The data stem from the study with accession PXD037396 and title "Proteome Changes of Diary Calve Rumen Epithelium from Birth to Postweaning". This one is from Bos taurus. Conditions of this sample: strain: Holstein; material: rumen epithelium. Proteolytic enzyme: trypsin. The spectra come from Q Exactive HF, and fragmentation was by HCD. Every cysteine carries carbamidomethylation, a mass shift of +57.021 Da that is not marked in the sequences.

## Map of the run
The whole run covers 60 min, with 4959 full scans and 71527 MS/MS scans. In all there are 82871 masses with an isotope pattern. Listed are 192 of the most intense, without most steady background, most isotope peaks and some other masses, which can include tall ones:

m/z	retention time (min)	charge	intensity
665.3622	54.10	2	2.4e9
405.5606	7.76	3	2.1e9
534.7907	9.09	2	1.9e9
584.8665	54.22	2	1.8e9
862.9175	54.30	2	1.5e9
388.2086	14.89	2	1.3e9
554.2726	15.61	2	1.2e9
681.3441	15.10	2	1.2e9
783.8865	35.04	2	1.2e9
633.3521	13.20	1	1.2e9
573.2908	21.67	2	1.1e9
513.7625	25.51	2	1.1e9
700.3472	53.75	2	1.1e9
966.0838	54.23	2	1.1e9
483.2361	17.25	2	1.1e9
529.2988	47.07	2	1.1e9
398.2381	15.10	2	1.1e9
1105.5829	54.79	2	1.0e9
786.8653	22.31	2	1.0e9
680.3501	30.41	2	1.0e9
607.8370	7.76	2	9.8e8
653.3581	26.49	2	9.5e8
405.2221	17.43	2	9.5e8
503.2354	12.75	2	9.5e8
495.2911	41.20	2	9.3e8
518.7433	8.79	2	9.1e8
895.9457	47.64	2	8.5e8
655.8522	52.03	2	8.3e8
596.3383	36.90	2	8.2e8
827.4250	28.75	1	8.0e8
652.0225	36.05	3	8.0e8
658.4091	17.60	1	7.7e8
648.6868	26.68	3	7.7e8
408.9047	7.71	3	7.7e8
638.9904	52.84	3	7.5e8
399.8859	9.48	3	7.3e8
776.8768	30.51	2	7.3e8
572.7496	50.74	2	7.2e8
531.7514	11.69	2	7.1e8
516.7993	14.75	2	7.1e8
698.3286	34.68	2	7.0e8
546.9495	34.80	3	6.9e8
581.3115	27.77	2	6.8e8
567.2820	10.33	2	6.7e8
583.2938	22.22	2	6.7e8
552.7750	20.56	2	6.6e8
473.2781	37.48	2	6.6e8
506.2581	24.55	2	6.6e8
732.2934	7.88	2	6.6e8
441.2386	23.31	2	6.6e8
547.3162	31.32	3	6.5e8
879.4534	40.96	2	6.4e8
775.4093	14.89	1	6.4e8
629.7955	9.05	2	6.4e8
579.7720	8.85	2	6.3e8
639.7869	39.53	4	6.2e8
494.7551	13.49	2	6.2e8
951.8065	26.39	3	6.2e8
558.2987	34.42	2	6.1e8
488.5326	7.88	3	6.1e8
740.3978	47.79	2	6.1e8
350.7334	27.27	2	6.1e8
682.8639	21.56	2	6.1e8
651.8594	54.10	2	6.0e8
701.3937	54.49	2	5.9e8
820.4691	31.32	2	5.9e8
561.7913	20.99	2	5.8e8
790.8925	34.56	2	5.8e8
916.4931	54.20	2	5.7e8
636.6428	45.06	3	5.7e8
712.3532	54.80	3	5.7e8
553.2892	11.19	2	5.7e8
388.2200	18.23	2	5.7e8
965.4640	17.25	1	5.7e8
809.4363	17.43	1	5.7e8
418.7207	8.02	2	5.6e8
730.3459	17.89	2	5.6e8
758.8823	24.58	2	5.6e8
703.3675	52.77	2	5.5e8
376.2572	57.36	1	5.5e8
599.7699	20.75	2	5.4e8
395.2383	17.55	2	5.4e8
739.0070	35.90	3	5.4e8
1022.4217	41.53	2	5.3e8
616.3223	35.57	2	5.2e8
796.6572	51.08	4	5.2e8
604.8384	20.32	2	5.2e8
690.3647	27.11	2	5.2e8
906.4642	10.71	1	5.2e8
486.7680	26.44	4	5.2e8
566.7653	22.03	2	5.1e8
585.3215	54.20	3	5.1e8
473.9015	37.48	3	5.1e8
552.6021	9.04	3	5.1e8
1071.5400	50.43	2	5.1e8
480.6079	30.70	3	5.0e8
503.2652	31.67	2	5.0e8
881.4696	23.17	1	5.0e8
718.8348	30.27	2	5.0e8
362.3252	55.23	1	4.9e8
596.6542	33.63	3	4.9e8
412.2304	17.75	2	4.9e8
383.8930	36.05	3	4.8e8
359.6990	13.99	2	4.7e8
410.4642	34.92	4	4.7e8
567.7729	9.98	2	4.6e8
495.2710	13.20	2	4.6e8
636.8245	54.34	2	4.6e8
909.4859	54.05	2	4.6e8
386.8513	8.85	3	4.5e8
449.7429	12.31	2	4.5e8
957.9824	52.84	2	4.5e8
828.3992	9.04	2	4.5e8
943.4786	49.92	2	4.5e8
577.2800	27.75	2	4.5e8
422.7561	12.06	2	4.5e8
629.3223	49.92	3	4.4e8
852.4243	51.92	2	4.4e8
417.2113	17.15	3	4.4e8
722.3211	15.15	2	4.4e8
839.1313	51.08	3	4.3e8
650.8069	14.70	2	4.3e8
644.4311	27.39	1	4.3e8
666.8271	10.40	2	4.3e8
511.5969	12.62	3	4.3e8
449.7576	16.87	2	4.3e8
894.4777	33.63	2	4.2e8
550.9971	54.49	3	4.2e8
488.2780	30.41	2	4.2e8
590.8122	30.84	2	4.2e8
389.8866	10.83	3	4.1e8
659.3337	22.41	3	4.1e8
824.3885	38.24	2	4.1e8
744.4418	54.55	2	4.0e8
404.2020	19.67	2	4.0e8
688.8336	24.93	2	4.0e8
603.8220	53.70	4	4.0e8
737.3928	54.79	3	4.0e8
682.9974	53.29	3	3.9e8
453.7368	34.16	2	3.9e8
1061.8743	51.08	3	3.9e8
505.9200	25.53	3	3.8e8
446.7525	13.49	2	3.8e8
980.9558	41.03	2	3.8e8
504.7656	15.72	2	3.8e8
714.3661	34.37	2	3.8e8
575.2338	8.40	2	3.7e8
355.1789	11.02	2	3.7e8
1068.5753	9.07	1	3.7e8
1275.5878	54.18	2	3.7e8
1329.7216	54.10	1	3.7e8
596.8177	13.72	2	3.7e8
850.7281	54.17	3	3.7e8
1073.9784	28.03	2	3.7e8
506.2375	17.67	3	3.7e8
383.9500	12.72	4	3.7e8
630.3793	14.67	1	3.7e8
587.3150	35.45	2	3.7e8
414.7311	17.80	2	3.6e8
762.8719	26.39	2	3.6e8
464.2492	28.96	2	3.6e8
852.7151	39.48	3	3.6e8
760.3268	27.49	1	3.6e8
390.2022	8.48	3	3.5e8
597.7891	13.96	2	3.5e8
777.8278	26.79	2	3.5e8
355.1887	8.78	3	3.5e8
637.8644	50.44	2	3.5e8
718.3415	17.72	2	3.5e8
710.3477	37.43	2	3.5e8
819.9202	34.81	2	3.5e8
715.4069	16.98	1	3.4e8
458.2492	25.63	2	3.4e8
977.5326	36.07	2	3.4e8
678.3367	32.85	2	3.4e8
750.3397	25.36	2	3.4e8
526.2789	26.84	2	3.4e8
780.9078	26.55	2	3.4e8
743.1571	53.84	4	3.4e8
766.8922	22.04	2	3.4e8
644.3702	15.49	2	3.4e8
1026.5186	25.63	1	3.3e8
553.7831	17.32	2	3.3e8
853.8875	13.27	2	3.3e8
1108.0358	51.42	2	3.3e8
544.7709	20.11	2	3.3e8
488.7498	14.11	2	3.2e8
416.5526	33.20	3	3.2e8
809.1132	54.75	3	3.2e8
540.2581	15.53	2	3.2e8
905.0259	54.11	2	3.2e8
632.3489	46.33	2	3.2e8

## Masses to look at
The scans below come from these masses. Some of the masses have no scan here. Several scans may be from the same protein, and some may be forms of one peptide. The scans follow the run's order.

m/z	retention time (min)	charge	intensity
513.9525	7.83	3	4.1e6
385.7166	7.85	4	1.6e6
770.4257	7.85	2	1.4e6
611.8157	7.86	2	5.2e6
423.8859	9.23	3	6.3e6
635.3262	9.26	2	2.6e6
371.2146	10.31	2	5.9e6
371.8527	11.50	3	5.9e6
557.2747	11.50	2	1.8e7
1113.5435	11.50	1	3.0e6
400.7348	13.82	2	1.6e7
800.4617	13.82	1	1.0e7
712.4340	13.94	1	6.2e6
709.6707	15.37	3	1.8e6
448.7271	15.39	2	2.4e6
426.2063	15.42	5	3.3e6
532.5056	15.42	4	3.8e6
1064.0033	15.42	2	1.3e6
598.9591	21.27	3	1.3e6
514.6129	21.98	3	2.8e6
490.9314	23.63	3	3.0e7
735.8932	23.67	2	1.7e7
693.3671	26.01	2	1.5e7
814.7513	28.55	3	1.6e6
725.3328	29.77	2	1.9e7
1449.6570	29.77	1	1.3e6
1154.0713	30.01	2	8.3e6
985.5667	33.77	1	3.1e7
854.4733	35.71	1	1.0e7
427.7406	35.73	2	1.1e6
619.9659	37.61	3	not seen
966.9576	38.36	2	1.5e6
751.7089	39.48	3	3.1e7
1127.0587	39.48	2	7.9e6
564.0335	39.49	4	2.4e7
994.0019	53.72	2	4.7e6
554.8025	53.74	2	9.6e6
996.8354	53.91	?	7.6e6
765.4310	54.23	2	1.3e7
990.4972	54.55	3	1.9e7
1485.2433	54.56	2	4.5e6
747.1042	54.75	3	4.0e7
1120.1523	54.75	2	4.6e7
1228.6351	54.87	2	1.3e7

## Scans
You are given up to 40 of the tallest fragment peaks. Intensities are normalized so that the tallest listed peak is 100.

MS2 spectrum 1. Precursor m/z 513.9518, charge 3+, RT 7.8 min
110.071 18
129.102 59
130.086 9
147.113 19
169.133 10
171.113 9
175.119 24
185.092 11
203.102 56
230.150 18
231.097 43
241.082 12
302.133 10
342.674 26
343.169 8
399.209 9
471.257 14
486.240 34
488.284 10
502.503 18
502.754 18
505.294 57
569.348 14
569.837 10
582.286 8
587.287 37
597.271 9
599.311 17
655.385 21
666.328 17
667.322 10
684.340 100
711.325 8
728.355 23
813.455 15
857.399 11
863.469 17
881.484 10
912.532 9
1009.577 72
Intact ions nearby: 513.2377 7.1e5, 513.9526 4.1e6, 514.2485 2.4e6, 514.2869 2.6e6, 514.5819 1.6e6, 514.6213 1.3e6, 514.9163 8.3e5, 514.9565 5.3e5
Identified fragments: 147.113 = y1 +K, 813.455 = y8, 912.532 = y9 +V, 1009.577 = y10 +P, 505.294 = y10 2+, 569.348 = y11 2+ +K, 655.385 = y13 2+ +AT, 231.097 = b2 +TE, 302.133 = b3 +A, 129.102 = y1-H2O, 130.086 = y1-NH3, 203.102 = a2
Plausible peptides:
1) TEATKPVAARPEAAK, very high
Protein: Collagen type VI alpha 3 chain (COL6A3, A0AAA9TAB4)

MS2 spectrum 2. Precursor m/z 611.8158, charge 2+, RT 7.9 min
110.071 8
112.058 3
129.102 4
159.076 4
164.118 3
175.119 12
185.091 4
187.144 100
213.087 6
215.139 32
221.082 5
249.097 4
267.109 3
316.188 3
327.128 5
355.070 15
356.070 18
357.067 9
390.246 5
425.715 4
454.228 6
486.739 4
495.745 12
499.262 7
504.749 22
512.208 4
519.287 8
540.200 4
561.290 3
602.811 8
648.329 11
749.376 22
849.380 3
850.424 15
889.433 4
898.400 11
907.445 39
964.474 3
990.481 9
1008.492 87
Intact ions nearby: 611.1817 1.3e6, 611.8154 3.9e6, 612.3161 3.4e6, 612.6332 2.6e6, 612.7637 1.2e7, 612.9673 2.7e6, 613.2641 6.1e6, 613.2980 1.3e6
Identified fragments: 175.119 = y1 +R, 390.246 = y3 +SK, 519.287 = y4 +E, 648.329 = y5 +E, 749.376 = y6 +T, 850.424 = y7 +T, 425.715 = y7 2+, 907.445 = y8 +G, 454.228 = y8 2+, 1008.492 = y9 +T, 504.749 = y9 2+, 561.290 = y10 2+ +L, 215.139 = b2 +TL, 316.188 = b3 +T, 889.433 = y8-H2O, 990.481 = y9-H2O, 495.745 = y9-H2O 2+, 187.144 = a2, 602.811 = precursor-H2O 2+, 159.076 = internal TG
Plausible peptides:
1) TLTGTTEESKR, very high
Protein: a variant or close relative of Collagen type VI alpha 3 chain (COL6A3, A0AAA9TAB4)

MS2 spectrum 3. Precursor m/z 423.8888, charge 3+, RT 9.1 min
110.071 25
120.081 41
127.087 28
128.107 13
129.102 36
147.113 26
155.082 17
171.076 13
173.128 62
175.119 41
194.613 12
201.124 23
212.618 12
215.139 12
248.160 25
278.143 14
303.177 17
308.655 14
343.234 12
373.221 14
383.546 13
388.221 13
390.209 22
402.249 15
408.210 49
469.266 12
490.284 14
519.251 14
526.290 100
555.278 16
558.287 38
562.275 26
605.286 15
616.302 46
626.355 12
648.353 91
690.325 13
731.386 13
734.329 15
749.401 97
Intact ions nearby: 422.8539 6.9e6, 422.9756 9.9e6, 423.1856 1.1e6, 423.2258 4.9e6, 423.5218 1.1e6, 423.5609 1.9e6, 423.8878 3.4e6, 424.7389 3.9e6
Identified fragments: 175.119 = y1 +R, 390.209 = y4 +AGS, 519.251 = y5 +E, 616.302 = y6 +P, 308.655 = y6 2+, 408.210 = b3 +RNH, 555.278 = b4 +F, 278.143 = b4 2+, 110.071 = imm H, 120.081 = imm F
Plausible peptides:
1) RNHFVPEAGSR, very high
Protein: Collagen type VI alpha 3 chain (COL6A3, A0AAA9TAB4)

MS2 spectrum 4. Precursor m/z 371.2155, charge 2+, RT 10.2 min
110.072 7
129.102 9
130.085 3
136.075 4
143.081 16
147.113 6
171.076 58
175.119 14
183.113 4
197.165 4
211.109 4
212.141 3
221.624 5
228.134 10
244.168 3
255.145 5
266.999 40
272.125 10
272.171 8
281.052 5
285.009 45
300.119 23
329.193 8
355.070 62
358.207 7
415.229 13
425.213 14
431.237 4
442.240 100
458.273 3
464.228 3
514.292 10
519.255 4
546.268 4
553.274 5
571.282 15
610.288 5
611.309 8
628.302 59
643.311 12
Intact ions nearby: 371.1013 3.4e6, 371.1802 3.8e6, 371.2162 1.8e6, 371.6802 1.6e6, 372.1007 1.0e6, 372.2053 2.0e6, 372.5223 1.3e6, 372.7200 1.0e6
Identified fragments: 147.113 = y1 +K, 358.207 = y3 +PN, 415.229 = y4 +G, 514.292 = y5 +V, 228.134 = b2 +LN, 129.102 = y1-H2O, 130.085 = y1-NH3, 611.309 = y6-NH3, 211.109 = b2-NH3
Plausible peptides:
1) LNVGPNK, high
Protein: Collagen type VI alpha 3 chain (COL6A3, A0AAA9TAB4)

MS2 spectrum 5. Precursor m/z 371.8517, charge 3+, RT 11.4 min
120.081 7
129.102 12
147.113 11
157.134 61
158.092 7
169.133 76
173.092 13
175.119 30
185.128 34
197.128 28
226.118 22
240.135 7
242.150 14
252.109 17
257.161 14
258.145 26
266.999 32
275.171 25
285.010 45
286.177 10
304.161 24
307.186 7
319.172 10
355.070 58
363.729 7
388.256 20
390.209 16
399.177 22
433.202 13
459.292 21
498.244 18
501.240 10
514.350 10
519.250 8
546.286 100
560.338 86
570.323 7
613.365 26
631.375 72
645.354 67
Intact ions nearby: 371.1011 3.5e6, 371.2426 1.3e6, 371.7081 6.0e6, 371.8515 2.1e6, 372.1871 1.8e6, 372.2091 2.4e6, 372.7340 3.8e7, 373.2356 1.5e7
Against scan 3, the neutral mass is about 156.11 Da lighter. The peaks in common include scan 3's y1, y4 and y5. Moved by the same mass: scan 3's b4 to 399.177 (b3 here).
Identified fragments: 175.119 = y1 +R, 319.172 = y3 +GS, 390.209 = y4 +A, 519.250 = y5 +E, 252.109 = b2 +NH, 399.177 = b3 +F, 498.244 = b4 +V, 158.092 = y1-NH3, 501.240 = y5-H2O, 120.081 = imm F
Plausible peptides:
1) NHFVPEAGSR, high
Protein: Collagen type VI alpha 3 chain (COL6A3, A0AAA9TAB4)
Probable second peptide in the scan: LATALQK, charge 2, m/z 372.73; its peaks: 147.113 = y1, 185.128 = b2, 275.171 = y2, 286.177 = b3, 388.256 = y3, 459.292 = y4, 560.338 = y5, 631.375 = y6

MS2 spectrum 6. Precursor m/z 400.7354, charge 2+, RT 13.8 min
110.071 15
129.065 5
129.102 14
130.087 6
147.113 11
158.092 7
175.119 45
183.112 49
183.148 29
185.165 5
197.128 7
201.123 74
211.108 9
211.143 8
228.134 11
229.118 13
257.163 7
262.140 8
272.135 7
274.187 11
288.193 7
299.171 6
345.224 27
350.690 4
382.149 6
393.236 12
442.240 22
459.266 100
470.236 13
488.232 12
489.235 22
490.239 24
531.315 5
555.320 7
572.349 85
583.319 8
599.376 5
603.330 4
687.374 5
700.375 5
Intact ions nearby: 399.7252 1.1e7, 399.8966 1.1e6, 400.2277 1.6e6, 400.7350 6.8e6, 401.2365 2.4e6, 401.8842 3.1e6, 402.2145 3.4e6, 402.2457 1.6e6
Identified fragments: 175.119 = y1 +R, 274.187 = y2 +V, 345.224 = y3 +A, 459.266 = y4 +N, 572.349 = y5 +I, 229.118 = b2 +EV, 158.092 = y1-NH3, 257.163 = y2-NH3, 442.240 = y4-NH3, 555.320 = y5-NH3, 211.108 = b2-H2O, 201.123 = a2, 228.134 = internal IN, 299.171 = internal INA
Plausible peptides:
1) EVINAVR, very high
Protein: Collagen type VI alpha 3 chain (COL6A3, A0AAA9TAB4)

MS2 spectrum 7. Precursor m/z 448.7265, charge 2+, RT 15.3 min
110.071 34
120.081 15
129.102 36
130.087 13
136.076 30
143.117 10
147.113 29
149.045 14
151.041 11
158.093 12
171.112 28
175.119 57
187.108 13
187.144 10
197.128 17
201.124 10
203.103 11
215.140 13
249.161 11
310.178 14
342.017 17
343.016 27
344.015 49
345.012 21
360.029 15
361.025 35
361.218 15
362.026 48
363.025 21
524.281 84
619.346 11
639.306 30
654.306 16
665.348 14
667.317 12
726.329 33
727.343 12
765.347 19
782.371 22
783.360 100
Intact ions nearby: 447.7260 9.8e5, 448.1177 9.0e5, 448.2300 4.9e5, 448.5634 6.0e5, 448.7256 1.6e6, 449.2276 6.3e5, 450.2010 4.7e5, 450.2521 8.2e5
Identified fragments: 175.119 = y1 +R, 361.218 = y3 +SV, 524.281 = y4 +Y, 639.306 = y5 +N(+0.98), 783.360 = y7 +GS, 171.112 = b2 +IG, 158.093 = y1-NH3, 765.347 = y7-H2O, 143.117 = a2, 187.108 = internal SV, 136.076 = imm Y
Plausible peptides:
1) IGSN(+0.98)YSVR, very high
Protein: Sulfide:quinone oxidoreductase, mitochondrial (SQOR, F1MKF8)

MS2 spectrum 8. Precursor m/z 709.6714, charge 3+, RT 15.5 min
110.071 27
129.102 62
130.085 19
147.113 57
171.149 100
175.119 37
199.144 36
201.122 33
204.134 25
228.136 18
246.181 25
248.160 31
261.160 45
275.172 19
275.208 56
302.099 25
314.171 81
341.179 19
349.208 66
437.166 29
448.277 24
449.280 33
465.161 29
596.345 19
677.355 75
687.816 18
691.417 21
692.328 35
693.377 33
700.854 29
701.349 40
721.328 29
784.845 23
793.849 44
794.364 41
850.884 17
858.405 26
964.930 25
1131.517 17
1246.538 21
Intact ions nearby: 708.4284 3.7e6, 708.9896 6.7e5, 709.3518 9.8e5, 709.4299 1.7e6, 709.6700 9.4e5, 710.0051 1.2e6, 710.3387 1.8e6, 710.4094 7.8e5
Identified fragments: 147.113 = y1 +K, 275.208 = y2 +K, 721.328 = y6, 858.405 = y7 +H, 1131.517 = y9 +CI, 1246.538 = y10 +N(+0.98), 687.816 = y11 2+ +K, 793.849 = y13 2+ +PD, 850.884 = y14 2+ +N, 964.930 = y16 2+ +DL, 199.144 = b2 +VV, 314.171 = b3 +D, 129.102 = y1-H2O, 130.085 = y1-NH3, 784.845 = y13-H2O 2+, 171.149 = a2, 228.136 = internal LN, 341.179 = internal PDK, 110.071 = imm H
Plausible peptides:
1) VVDLNPDKN(+0.98)CIHTDDDKK, very high
Protein: Sulfide:quinone oxidoreductase, mitochondrial (SQOR, F1MKF8)

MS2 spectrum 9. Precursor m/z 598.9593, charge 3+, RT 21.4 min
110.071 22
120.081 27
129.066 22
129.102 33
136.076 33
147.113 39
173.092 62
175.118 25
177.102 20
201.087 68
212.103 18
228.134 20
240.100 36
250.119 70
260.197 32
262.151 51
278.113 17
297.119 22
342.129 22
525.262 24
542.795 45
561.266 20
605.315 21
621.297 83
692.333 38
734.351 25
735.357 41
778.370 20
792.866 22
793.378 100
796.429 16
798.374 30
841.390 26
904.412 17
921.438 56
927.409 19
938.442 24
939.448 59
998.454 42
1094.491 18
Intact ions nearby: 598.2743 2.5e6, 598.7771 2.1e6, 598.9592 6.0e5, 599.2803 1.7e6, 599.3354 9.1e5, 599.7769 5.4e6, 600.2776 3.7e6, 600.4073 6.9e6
Identified fragments: 147.113 = y1 +K, 621.297 = y10 2+, 735.357 = y12 2+ +EV, 792.866 = y13 2+ +D, 841.390 = y14 2+ +P, 561.266 = y14 3+, 129.102 = y1-H2O, 110.071 = imm H, 120.081 = imm F
Plausible peptides:
1) IPDEVFRPSPEDHEK, high
Protein: Large ribosomal subunit protein uL30m (MRPL30, Q58DV5)

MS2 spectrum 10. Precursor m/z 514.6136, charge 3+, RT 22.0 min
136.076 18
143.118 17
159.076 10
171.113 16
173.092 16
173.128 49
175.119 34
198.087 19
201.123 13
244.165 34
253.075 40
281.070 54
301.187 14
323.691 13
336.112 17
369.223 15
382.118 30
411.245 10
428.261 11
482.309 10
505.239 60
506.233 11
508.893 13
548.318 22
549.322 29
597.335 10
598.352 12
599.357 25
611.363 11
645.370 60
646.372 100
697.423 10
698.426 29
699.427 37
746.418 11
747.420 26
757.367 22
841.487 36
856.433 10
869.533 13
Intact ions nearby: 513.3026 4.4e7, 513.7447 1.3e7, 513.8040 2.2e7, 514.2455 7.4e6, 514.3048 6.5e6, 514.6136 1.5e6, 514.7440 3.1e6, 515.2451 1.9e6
Identified fragments: 175.119 = y1 +R, 841.487 = y7, 201.123 = b2 +SL, 173.128 = a2
Plausible peptides:
1) SLDAVSQPAQELKR, low
Protein: Collagen type VI alpha 3 chain (COL6A3, A0AAA9TAB4), if the peptide is right

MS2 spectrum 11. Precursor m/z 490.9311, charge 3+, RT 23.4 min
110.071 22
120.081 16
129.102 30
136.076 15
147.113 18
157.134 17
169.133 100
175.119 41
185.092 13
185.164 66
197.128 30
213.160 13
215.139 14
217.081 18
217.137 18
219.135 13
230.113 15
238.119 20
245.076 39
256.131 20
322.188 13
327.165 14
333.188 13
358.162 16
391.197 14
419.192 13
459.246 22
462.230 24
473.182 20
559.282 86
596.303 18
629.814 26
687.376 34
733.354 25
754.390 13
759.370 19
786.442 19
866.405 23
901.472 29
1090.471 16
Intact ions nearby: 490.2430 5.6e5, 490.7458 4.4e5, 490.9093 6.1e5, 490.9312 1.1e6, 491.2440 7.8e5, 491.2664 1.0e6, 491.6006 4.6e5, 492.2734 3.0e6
Identified fragments: 175.119 = y1 +R, 333.188 = y3 +GT, 462.230 = y4 +E, 559.282 = y5 +P, 687.376 = y6 +K, 786.442 = y7 +V, 901.472 = y8 +D, 629.814 = y11 2+ +DEL, 213.160 = b2 +VI, 185.164 = a2, 358.162 = internal IDE
Plausible peptides:
1) VIDELDVKPEGTR, very high
Protein: Collagen type VI alpha 3 chain (COL6A3, A0AAA9TAB4)

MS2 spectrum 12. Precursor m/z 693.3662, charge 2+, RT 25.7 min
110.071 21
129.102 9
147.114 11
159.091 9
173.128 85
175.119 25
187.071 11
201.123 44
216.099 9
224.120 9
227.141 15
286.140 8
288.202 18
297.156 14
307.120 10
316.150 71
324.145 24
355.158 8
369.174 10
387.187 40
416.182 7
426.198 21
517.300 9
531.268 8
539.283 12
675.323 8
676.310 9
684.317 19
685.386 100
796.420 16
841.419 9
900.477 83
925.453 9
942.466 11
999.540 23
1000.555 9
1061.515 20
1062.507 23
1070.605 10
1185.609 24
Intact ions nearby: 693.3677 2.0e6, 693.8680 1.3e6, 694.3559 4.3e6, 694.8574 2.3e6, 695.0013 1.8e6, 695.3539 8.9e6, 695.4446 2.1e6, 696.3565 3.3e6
Identified fragments: 147.114 = y1 +K, 517.300 = y4 +QEL, 685.386 = y6 +PA, 900.477 = y8 +SQ, 999.540 = y9 +V, 1185.609 = y11 +DA, 201.123 = b2 +SL, 316.150 = b3 +D, 387.187 = b4 +A, 129.102 = y1-H2O, 796.420 = y7-NH3, 369.174 = b4-H2O, 684.317 = b7-NH3, 173.128 = a2, 187.071 = internal DA, 216.099 = internal SQ, 286.140 = internal DAV, 297.156 = internal QPA, 426.198 = internal PAQE, 539.283 = internal PAQEL
Plausible peptides:
1) SLDAVSQPAQELK, very high
Protein: Collagen type VI alpha 3 chain (COL6A3, A0AAA9TAB4)

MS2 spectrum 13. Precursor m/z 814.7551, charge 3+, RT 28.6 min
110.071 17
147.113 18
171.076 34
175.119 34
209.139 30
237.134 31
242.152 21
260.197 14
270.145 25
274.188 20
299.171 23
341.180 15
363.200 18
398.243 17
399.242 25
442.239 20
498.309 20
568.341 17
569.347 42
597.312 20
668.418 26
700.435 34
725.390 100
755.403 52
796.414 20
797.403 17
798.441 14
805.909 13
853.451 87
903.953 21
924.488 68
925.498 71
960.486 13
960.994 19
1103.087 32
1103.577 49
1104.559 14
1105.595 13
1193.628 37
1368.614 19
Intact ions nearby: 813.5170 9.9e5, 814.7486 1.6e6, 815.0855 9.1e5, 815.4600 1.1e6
Identified fragments: nothing assigned
Plausible peptides: unassigned

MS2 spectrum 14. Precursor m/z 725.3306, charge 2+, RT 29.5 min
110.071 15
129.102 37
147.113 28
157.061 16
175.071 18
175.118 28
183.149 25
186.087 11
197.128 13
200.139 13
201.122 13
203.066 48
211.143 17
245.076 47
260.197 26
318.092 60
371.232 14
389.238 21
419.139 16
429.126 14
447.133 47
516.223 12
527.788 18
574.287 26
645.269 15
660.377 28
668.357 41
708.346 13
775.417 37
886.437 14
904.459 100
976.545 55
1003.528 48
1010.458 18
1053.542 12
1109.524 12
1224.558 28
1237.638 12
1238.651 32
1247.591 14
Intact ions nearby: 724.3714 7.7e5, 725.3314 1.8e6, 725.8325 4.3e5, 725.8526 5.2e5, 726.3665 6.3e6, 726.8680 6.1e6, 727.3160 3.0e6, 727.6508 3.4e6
Identified fragments: 147.113 = y1 +K, 260.197 = y2 +L, 389.238 = y3 +E, 775.417 = y7, 904.459 = y8 +E, 1003.528 = y9 +V, 1247.591 = y11 +DE, 203.066 = b2 +SD, 318.092 = b3 +D, 447.133 = b4 +E, 129.102 = y1-H2O, 429.126 = b4-H2O, 175.071 = a2, 419.139 = a4, 245.076 = internal DE
Plausible peptides:
1) SDDEVEDSAIELK, very high
Protein: Collagen type VI alpha 3 chain (COL6A3, A0AAA9TAB4)

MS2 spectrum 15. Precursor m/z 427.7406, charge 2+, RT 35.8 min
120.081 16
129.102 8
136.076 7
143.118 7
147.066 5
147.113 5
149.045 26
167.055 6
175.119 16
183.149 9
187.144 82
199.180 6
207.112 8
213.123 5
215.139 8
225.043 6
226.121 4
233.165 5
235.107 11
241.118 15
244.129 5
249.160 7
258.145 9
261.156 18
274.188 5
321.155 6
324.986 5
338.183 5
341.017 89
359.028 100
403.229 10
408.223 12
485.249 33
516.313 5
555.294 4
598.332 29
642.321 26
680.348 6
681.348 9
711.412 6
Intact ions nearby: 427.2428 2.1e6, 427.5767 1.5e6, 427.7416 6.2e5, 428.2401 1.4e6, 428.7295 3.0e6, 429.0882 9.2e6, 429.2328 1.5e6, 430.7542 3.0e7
Identified fragments: 175.119 = y1 +R, 274.188 = y2 +V, 403.229 = y3 +E, 516.313 = y4 +I, 321.155 = b3-H2O
Plausible peptides:
1) (-17.03)-QNLIEVR, high
Protein: Sulfide:quinone oxidoreductase, mitochondrial (SQOR, F1MKF8)

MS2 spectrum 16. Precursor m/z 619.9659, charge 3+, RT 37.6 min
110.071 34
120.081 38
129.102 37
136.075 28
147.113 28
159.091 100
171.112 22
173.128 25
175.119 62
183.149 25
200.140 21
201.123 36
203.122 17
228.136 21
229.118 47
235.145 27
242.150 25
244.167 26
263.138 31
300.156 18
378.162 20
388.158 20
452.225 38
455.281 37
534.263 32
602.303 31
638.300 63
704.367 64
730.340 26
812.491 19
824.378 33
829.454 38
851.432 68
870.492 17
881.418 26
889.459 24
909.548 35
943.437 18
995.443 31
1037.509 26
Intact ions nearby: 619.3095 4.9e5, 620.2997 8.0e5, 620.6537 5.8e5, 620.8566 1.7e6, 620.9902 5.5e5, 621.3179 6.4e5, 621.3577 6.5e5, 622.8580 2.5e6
Identified fragments: 147.113 = y1 +K, 943.437 = y8, 602.303 = y10 2+ +FL, 824.378 = y14 2+, 129.102 = y1-H2O, 183.149 = a2, 120.081 = imm F, 136.075 = imm Y
Plausible peptides:
1) IPPSEMFLSESDKYSK, high
Protein: Cysteine--tRNA ligase, cytoplasmic (CARS1, A0AAF6DLF4)

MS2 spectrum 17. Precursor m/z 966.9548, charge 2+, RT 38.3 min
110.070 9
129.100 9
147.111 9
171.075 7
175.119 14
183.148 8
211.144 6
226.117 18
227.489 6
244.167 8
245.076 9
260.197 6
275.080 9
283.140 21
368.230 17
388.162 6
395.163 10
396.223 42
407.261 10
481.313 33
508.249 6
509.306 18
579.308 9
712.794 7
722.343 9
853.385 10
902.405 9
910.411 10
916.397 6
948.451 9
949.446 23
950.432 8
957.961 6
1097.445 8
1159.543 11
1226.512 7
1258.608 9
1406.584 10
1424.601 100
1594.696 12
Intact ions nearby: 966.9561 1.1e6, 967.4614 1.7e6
Identified fragments: 147.111 = y1 +K, 260.197 = y2 +L, 722.343 = y6, 853.385 = y7 +M, 1097.445 = y9 +ED, 1226.512 = y10 +E, 1424.601 = y12 +PT, 712.794 = y12 2+, 1594.696 = y14 +GL, 910.411 = y16 2+ +PQ, 211.144 = b2 +LP, 396.223 = b4 +QG, 509.306 = b5 +L, 129.100 = y1-H2O, 1406.584 = y12-H2O, 948.451 = b9-NH3, 183.148 = a2, 368.230 = a4, 481.313 = a5, 957.961 = precursor-H2O 2+, 226.117 = internal PQ, 245.076 = internal ED, 283.140 = internal PQG
Plausible peptides:
1) LPQGLPTEEDMSNTCLK, very high
Protein: Large ribosomal subunit protein uL30m (MRPL30, Q58DV5)

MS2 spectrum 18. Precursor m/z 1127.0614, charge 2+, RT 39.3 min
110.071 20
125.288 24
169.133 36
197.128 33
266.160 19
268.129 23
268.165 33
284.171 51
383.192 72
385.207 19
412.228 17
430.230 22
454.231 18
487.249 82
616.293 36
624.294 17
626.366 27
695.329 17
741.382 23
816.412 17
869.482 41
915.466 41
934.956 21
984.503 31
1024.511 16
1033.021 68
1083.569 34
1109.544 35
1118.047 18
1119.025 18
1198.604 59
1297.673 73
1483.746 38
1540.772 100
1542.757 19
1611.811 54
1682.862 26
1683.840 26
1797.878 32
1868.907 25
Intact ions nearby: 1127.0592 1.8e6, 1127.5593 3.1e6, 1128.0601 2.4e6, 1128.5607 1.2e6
Identified fragments: 284.171 = y2 +HK, 412.228 = y3 +Q, 626.366 = y5 +TL, 741.382 = y6 +D, 869.482 = y7 +K, 984.503 = y8 +D, 1083.569 = y9 +V, 1198.604 = y10 +D, 1297.673 = y11 +V, 1483.746 = y12 +W, 1540.772 = y13 +G, 1611.811 = y14 +A, 1682.862 = y15 +A, 1797.878 = y16 +D, 1868.907 = y17 +A, 934.956 = y17 2+, 1033.021 = y19 2+ +PV, 385.207 = b4, 266.160 = y2-H2O, 1024.511 = y19-NH3 2+, 268.129 = b3-H2O, 624.294 = b7-H2O, 695.329 = b8-H2O, 1118.047 = precursor-H2O 2+, 169.133 = internal PV-CO, 197.128 = internal PV, 268.165 = internal PVA, 383.192 = internal PVAD, 454.231 = internal PVADA, 110.071 = imm H
Plausible peptides:
1) TSPVADAAGWVDVDKDTLQHK, very high
Protein: Sulfide:quinone oxidoreductase, mitochondrial (SQOR, F1MKF8)

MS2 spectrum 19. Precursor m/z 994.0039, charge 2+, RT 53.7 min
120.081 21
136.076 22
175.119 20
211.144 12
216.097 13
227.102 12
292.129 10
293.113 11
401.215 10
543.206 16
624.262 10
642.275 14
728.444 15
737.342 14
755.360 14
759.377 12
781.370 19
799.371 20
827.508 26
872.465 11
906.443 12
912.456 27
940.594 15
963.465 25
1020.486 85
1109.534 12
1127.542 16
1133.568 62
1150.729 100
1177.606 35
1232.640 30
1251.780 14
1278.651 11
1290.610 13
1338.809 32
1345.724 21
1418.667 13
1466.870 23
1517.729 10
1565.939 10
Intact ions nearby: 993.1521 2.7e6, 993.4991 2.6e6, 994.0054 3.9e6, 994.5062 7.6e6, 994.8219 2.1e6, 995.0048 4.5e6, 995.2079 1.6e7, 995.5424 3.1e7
Identified fragments: 175.119 = y1 +R, 906.443 = y10, 963.465 = y11 +G, 1020.486 = y12 +G, 1133.568 = y13 +L, 1232.640 = y14 +V, 1345.724 = y15 +L, 543.206 = b4, 642.275 = b5 +V, 755.360 = b6 +L, 624.262 = b5-H2O, 737.342 = b6-H2O, 136.076 = imm Y
Plausible peptides:
1) SYYEVLVLGGGSGGISMAAR, high
Protein: Sulfide:quinone oxidoreductase, mitochondrial (SQOR, F1MKF8)

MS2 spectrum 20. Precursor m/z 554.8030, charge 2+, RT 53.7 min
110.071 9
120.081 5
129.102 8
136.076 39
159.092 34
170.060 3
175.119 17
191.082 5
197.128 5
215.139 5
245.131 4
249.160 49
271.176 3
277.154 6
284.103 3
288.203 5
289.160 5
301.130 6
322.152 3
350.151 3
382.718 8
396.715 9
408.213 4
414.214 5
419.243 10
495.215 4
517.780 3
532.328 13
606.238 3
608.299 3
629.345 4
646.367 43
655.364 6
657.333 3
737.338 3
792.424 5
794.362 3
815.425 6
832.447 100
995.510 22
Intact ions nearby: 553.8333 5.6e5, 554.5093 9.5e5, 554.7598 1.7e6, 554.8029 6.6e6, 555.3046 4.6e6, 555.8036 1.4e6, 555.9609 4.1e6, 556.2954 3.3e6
Identified fragments: 175.119 = y1 +R, 288.203 = y2 +L, 419.243 = y3 +M, 532.328 = y4 +L, 646.367 = y5 +N, 832.447 = y6 +W, 995.510 = y7 +Y, 277.154 = b2 +LY, 271.176 = y2-NH3, 629.345 = y5-NH3, 815.425 = y6-NH3, 408.213 = y6-NH3 2+, 249.160 = a2, 245.131 = internal LM, 301.130 = internal WN, 322.152 = internal YW-CO, 350.151 = internal YW, 414.214 = internal WNL, 136.076 = imm Y, 159.092 = imm W
Plausible peptides:
1) LYWNLMLR, very high
Protein: Sulfide:quinone oxidoreductase, mitochondrial (SQOR, F1MKF8)

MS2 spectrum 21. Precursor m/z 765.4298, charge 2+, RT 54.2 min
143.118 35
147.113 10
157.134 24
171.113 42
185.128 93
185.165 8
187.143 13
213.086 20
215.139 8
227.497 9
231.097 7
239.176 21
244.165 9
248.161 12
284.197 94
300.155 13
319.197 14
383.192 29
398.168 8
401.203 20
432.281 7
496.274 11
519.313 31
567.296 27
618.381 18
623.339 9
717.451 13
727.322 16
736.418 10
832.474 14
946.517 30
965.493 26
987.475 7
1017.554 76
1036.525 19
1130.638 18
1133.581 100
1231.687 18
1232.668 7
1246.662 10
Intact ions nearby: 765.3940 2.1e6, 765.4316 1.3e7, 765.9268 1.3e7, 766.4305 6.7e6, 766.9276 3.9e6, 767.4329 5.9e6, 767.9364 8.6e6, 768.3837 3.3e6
Identified fragments: 147.113 = y1 +K, 623.339 = y5, 736.418 = y6 +L, 965.493 = y9 +GGD, 1036.525 = y10 +A, 1133.581 = y11 +P, 567.296 = y11 2+, 1246.662 = y12 +L, 185.128 = b2 +AL, 284.197 = b3 +V, 157.134 = a2, 187.143 = internal LT-CO, 215.139 = internal LT, 398.168 = internal PAGGD
Plausible peptides:
1) ALVLPAGGDLTDFLK, very high
Protein: Collagen type VI alpha 3 chain (COL6A3, A0AAA9TAB4)

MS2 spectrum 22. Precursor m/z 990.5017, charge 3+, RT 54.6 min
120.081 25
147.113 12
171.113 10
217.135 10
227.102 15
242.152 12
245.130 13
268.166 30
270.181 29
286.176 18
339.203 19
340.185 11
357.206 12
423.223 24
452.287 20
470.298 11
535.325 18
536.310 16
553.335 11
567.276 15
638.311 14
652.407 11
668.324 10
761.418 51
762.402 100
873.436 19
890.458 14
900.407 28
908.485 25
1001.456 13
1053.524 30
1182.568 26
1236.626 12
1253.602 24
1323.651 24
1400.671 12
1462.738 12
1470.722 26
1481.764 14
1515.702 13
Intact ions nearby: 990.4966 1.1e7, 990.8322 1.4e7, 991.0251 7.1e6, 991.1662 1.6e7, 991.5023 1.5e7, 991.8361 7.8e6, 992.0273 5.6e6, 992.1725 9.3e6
Identified fragments: 147.113 = y1 +K, 423.223 = y3 +FE, 536.310 = y4 +L, 762.402 = y6 +PE, 890.458 = y7 +Q, 1053.524 = y8 +Y, 1182.568 = y9 +E, 1253.602 = y10 +A, 1400.671 = y11 +F, 1515.702 = y12 +D, 286.176 = b3 +VSV, 873.436 = y7-NH3, 268.166 = b3-H2O, 652.407 = b7-H2O, 171.113 = internal VA, 227.102 = internal PE, 270.181 = internal VVA, 340.185 = internal PEL, 567.276 = internal PSGPVE, 120.081 = imm F
Plausible peptides:
1) VSVVALTPSGPVEAFDFAEYQPELFEK, high
Protein: Collagen type VI alpha 3 chain (COL6A3, A0AAA9TAB4)

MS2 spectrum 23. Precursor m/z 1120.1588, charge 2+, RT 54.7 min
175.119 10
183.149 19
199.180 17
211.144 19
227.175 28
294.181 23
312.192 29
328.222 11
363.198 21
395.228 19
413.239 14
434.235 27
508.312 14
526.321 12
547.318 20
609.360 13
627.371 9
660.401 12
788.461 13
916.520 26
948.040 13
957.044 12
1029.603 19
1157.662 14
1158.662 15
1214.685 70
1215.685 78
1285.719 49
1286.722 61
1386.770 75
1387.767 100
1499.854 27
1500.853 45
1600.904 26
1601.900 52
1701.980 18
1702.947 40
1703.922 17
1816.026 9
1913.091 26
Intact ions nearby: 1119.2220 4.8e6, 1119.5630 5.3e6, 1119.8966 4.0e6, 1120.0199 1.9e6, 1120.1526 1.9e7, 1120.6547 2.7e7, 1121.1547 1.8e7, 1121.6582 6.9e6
Identified fragments: 175.119 = y1 +R, 363.198 = y3 +ST, 434.235 = y4 +A, 547.318 = y5 +L, 660.401 = y6 +L, 788.461 = y7 +Q, 916.520 = y8 +Q, 1029.603 = y9 +I, 1157.662 = y10 +Q, 1214.685 = y11 +G, 1285.719 = y12 +A, 1386.770 = y13 +T, 1499.854 = y14 +L, 1600.904 = y15 +T, 227.175 = b2 +LL, 328.222 = b3 +T, 948.040 = y18-NH3 2+, 199.180 = a2, 183.149 = internal PL-CO, 211.144 = internal PL, 294.181 = internal LTP-H2O, 312.192 = internal LTP, 413.239 = internal TPLT, 526.321 = internal PLTTL, 627.371 = internal PLTTLT, 1158.662 = y10 isotope, 1215.685 = y11 isotope, 1286.722 = y12 isotope, 1387.767 = y13 isotope, 1500.853 = y14 isotope
Plausible peptides:
1) LLTPLTTLTAGQIQQLLASTR, high
Protein: Collagen type VI alpha 3 chain (COL6A3, A0AAA9TAB4)

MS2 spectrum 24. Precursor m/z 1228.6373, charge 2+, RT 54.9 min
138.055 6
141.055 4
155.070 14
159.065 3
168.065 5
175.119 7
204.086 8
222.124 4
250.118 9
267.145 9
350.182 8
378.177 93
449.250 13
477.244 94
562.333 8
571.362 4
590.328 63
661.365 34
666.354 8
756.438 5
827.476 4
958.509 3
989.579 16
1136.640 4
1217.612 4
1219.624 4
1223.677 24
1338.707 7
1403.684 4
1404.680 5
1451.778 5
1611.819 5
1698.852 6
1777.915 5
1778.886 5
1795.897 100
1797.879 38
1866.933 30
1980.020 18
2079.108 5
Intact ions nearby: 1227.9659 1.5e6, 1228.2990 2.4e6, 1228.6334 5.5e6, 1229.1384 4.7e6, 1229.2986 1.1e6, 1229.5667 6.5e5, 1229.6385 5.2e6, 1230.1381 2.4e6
Identified fragments: 175.119 = y1 +R, 1611.819 = y14, 1698.852 = y15 +S, 756.438 = b7
Plausible peptides:
1) NLQVSLTSKQQSLETAM(+15.99)SFVAR at M+2, low
2) NIKHSGNITFDEIVNIARQMR, very low
The evidence is split between these peptides.
Protein: Collagen type VI alpha 3 chain (COL6A3, A0AAA9TAB4), if the peptide is right

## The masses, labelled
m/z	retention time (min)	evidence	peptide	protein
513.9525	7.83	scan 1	TEATKPVAARPEAAK	COL6A3
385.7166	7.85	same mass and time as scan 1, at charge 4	TEATKPVAARPEAAK	COL6A3
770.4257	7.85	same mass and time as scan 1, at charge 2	TEATKPVAARPEAAK	COL6A3
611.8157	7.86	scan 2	TLTGTTEESKR	a variant or close relative of COL6A3
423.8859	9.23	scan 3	RNHFVPEAGSR	COL6A3
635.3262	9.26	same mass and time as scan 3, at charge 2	RNHFVPEAGSR	COL6A3
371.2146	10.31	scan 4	LNVGPNK	COL6A3
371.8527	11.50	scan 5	NHFVPEAGSR	COL6A3
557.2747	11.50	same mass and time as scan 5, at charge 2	NHFVPEAGSR	COL6A3
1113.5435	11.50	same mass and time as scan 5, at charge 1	NHFVPEAGSR	COL6A3
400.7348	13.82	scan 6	EVINAVR	COL6A3
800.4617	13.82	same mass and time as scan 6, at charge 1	EVINAVR	COL6A3
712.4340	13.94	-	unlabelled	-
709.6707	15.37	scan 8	VVDLNPDKN(+0.98)CIHTDDDKK	SQOR
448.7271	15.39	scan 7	IGSN(+0.98)YSVR	SQOR
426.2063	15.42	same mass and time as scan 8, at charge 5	VVDLNPDKN(+0.98)CIHTDDDKK	SQOR
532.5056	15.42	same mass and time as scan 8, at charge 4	VVDLNPDKN(+0.98)CIHTDDDKK	SQOR
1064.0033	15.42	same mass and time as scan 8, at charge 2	VVDLNPDKN(+0.98)CIHTDDDKK	SQOR
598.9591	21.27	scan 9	IPDEVFRPSPEDHEK	MRPL30
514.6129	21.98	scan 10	SLDAVSQPAQELKR (uncertain)	COL6A3, if the peptide is right
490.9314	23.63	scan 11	VIDELDVKPEGTR	COL6A3
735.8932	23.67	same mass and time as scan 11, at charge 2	VIDELDVKPEGTR	COL6A3
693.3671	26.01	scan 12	SLDAVSQPAQELK	COL6A3
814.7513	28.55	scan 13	unlabelled	-
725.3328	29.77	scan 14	SDDEVEDSAIELK	COL6A3
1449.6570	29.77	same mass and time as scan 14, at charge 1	SDDEVEDSAIELK	COL6A3
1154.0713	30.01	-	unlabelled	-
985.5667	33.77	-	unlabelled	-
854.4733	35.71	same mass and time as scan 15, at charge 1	(-17.03)-QNLIEVR	SQOR
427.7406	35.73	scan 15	(-17.03)-QNLIEVR	SQOR
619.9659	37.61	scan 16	IPPSEMFLSESDKYSK	CARS1
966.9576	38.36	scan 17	LPQGLPTEEDMSNTCLK	MRPL30
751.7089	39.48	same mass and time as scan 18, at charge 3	TSPVADAAGWVDVDKDTLQHK	SQOR
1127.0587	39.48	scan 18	TSPVADAAGWVDVDKDTLQHK	SQOR
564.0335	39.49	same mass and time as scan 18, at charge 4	TSPVADAAGWVDVDKDTLQHK	SQOR
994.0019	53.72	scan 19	SYYEVLVLGGGSGGISMAAR	SQOR
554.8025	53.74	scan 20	LYWNLMLR	SQOR
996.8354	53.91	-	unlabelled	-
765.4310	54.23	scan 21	ALVLPAGGDLTDFLK	COL6A3
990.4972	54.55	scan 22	VSVVALTPSGPVEAFDFAEYQPELFEK	COL6A3
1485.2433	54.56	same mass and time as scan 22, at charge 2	VSVVALTPSGPVEAFDFAEYQPELFEK	COL6A3
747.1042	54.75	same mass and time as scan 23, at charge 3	LLTPLTTLTAGQIQQLLASTR	COL6A3
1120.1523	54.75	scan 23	LLTPLTTLTAGQIQQLLASTR	COL6A3
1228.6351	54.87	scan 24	NLQVSLTSKQQSLETAM(+15.99)SFVAR at M+2 (uncertain)	COL6A3, if the peptide is right

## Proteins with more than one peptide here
- Scans 1, 2, 3, 4, 5, 6, 11, 12, 14, 21, 22 and 23: 12 peptides of Collagen type VI alpha 3 chain (COL6A3, A0AAA9TAB4) or of its close relatives. Scans 10 and 24 may belong here too.
- Scans 7, 8, 15, 18, 19 and 20: 6 peptides of Sulfide:quinone oxidoreductase, mitochondrial (SQOR, F1MKF8). These scans cover residues 42-61, 118-135, 166-173, 261-267, 306-326 and 425-432 of its 450 residues.
- Scans 9 and 17: 2 peptides of Large ribosomal subunit protein uL30m (MRPL30, Q58DV5). These scans cover residues 41-55 and 124-140 of its 161 residues.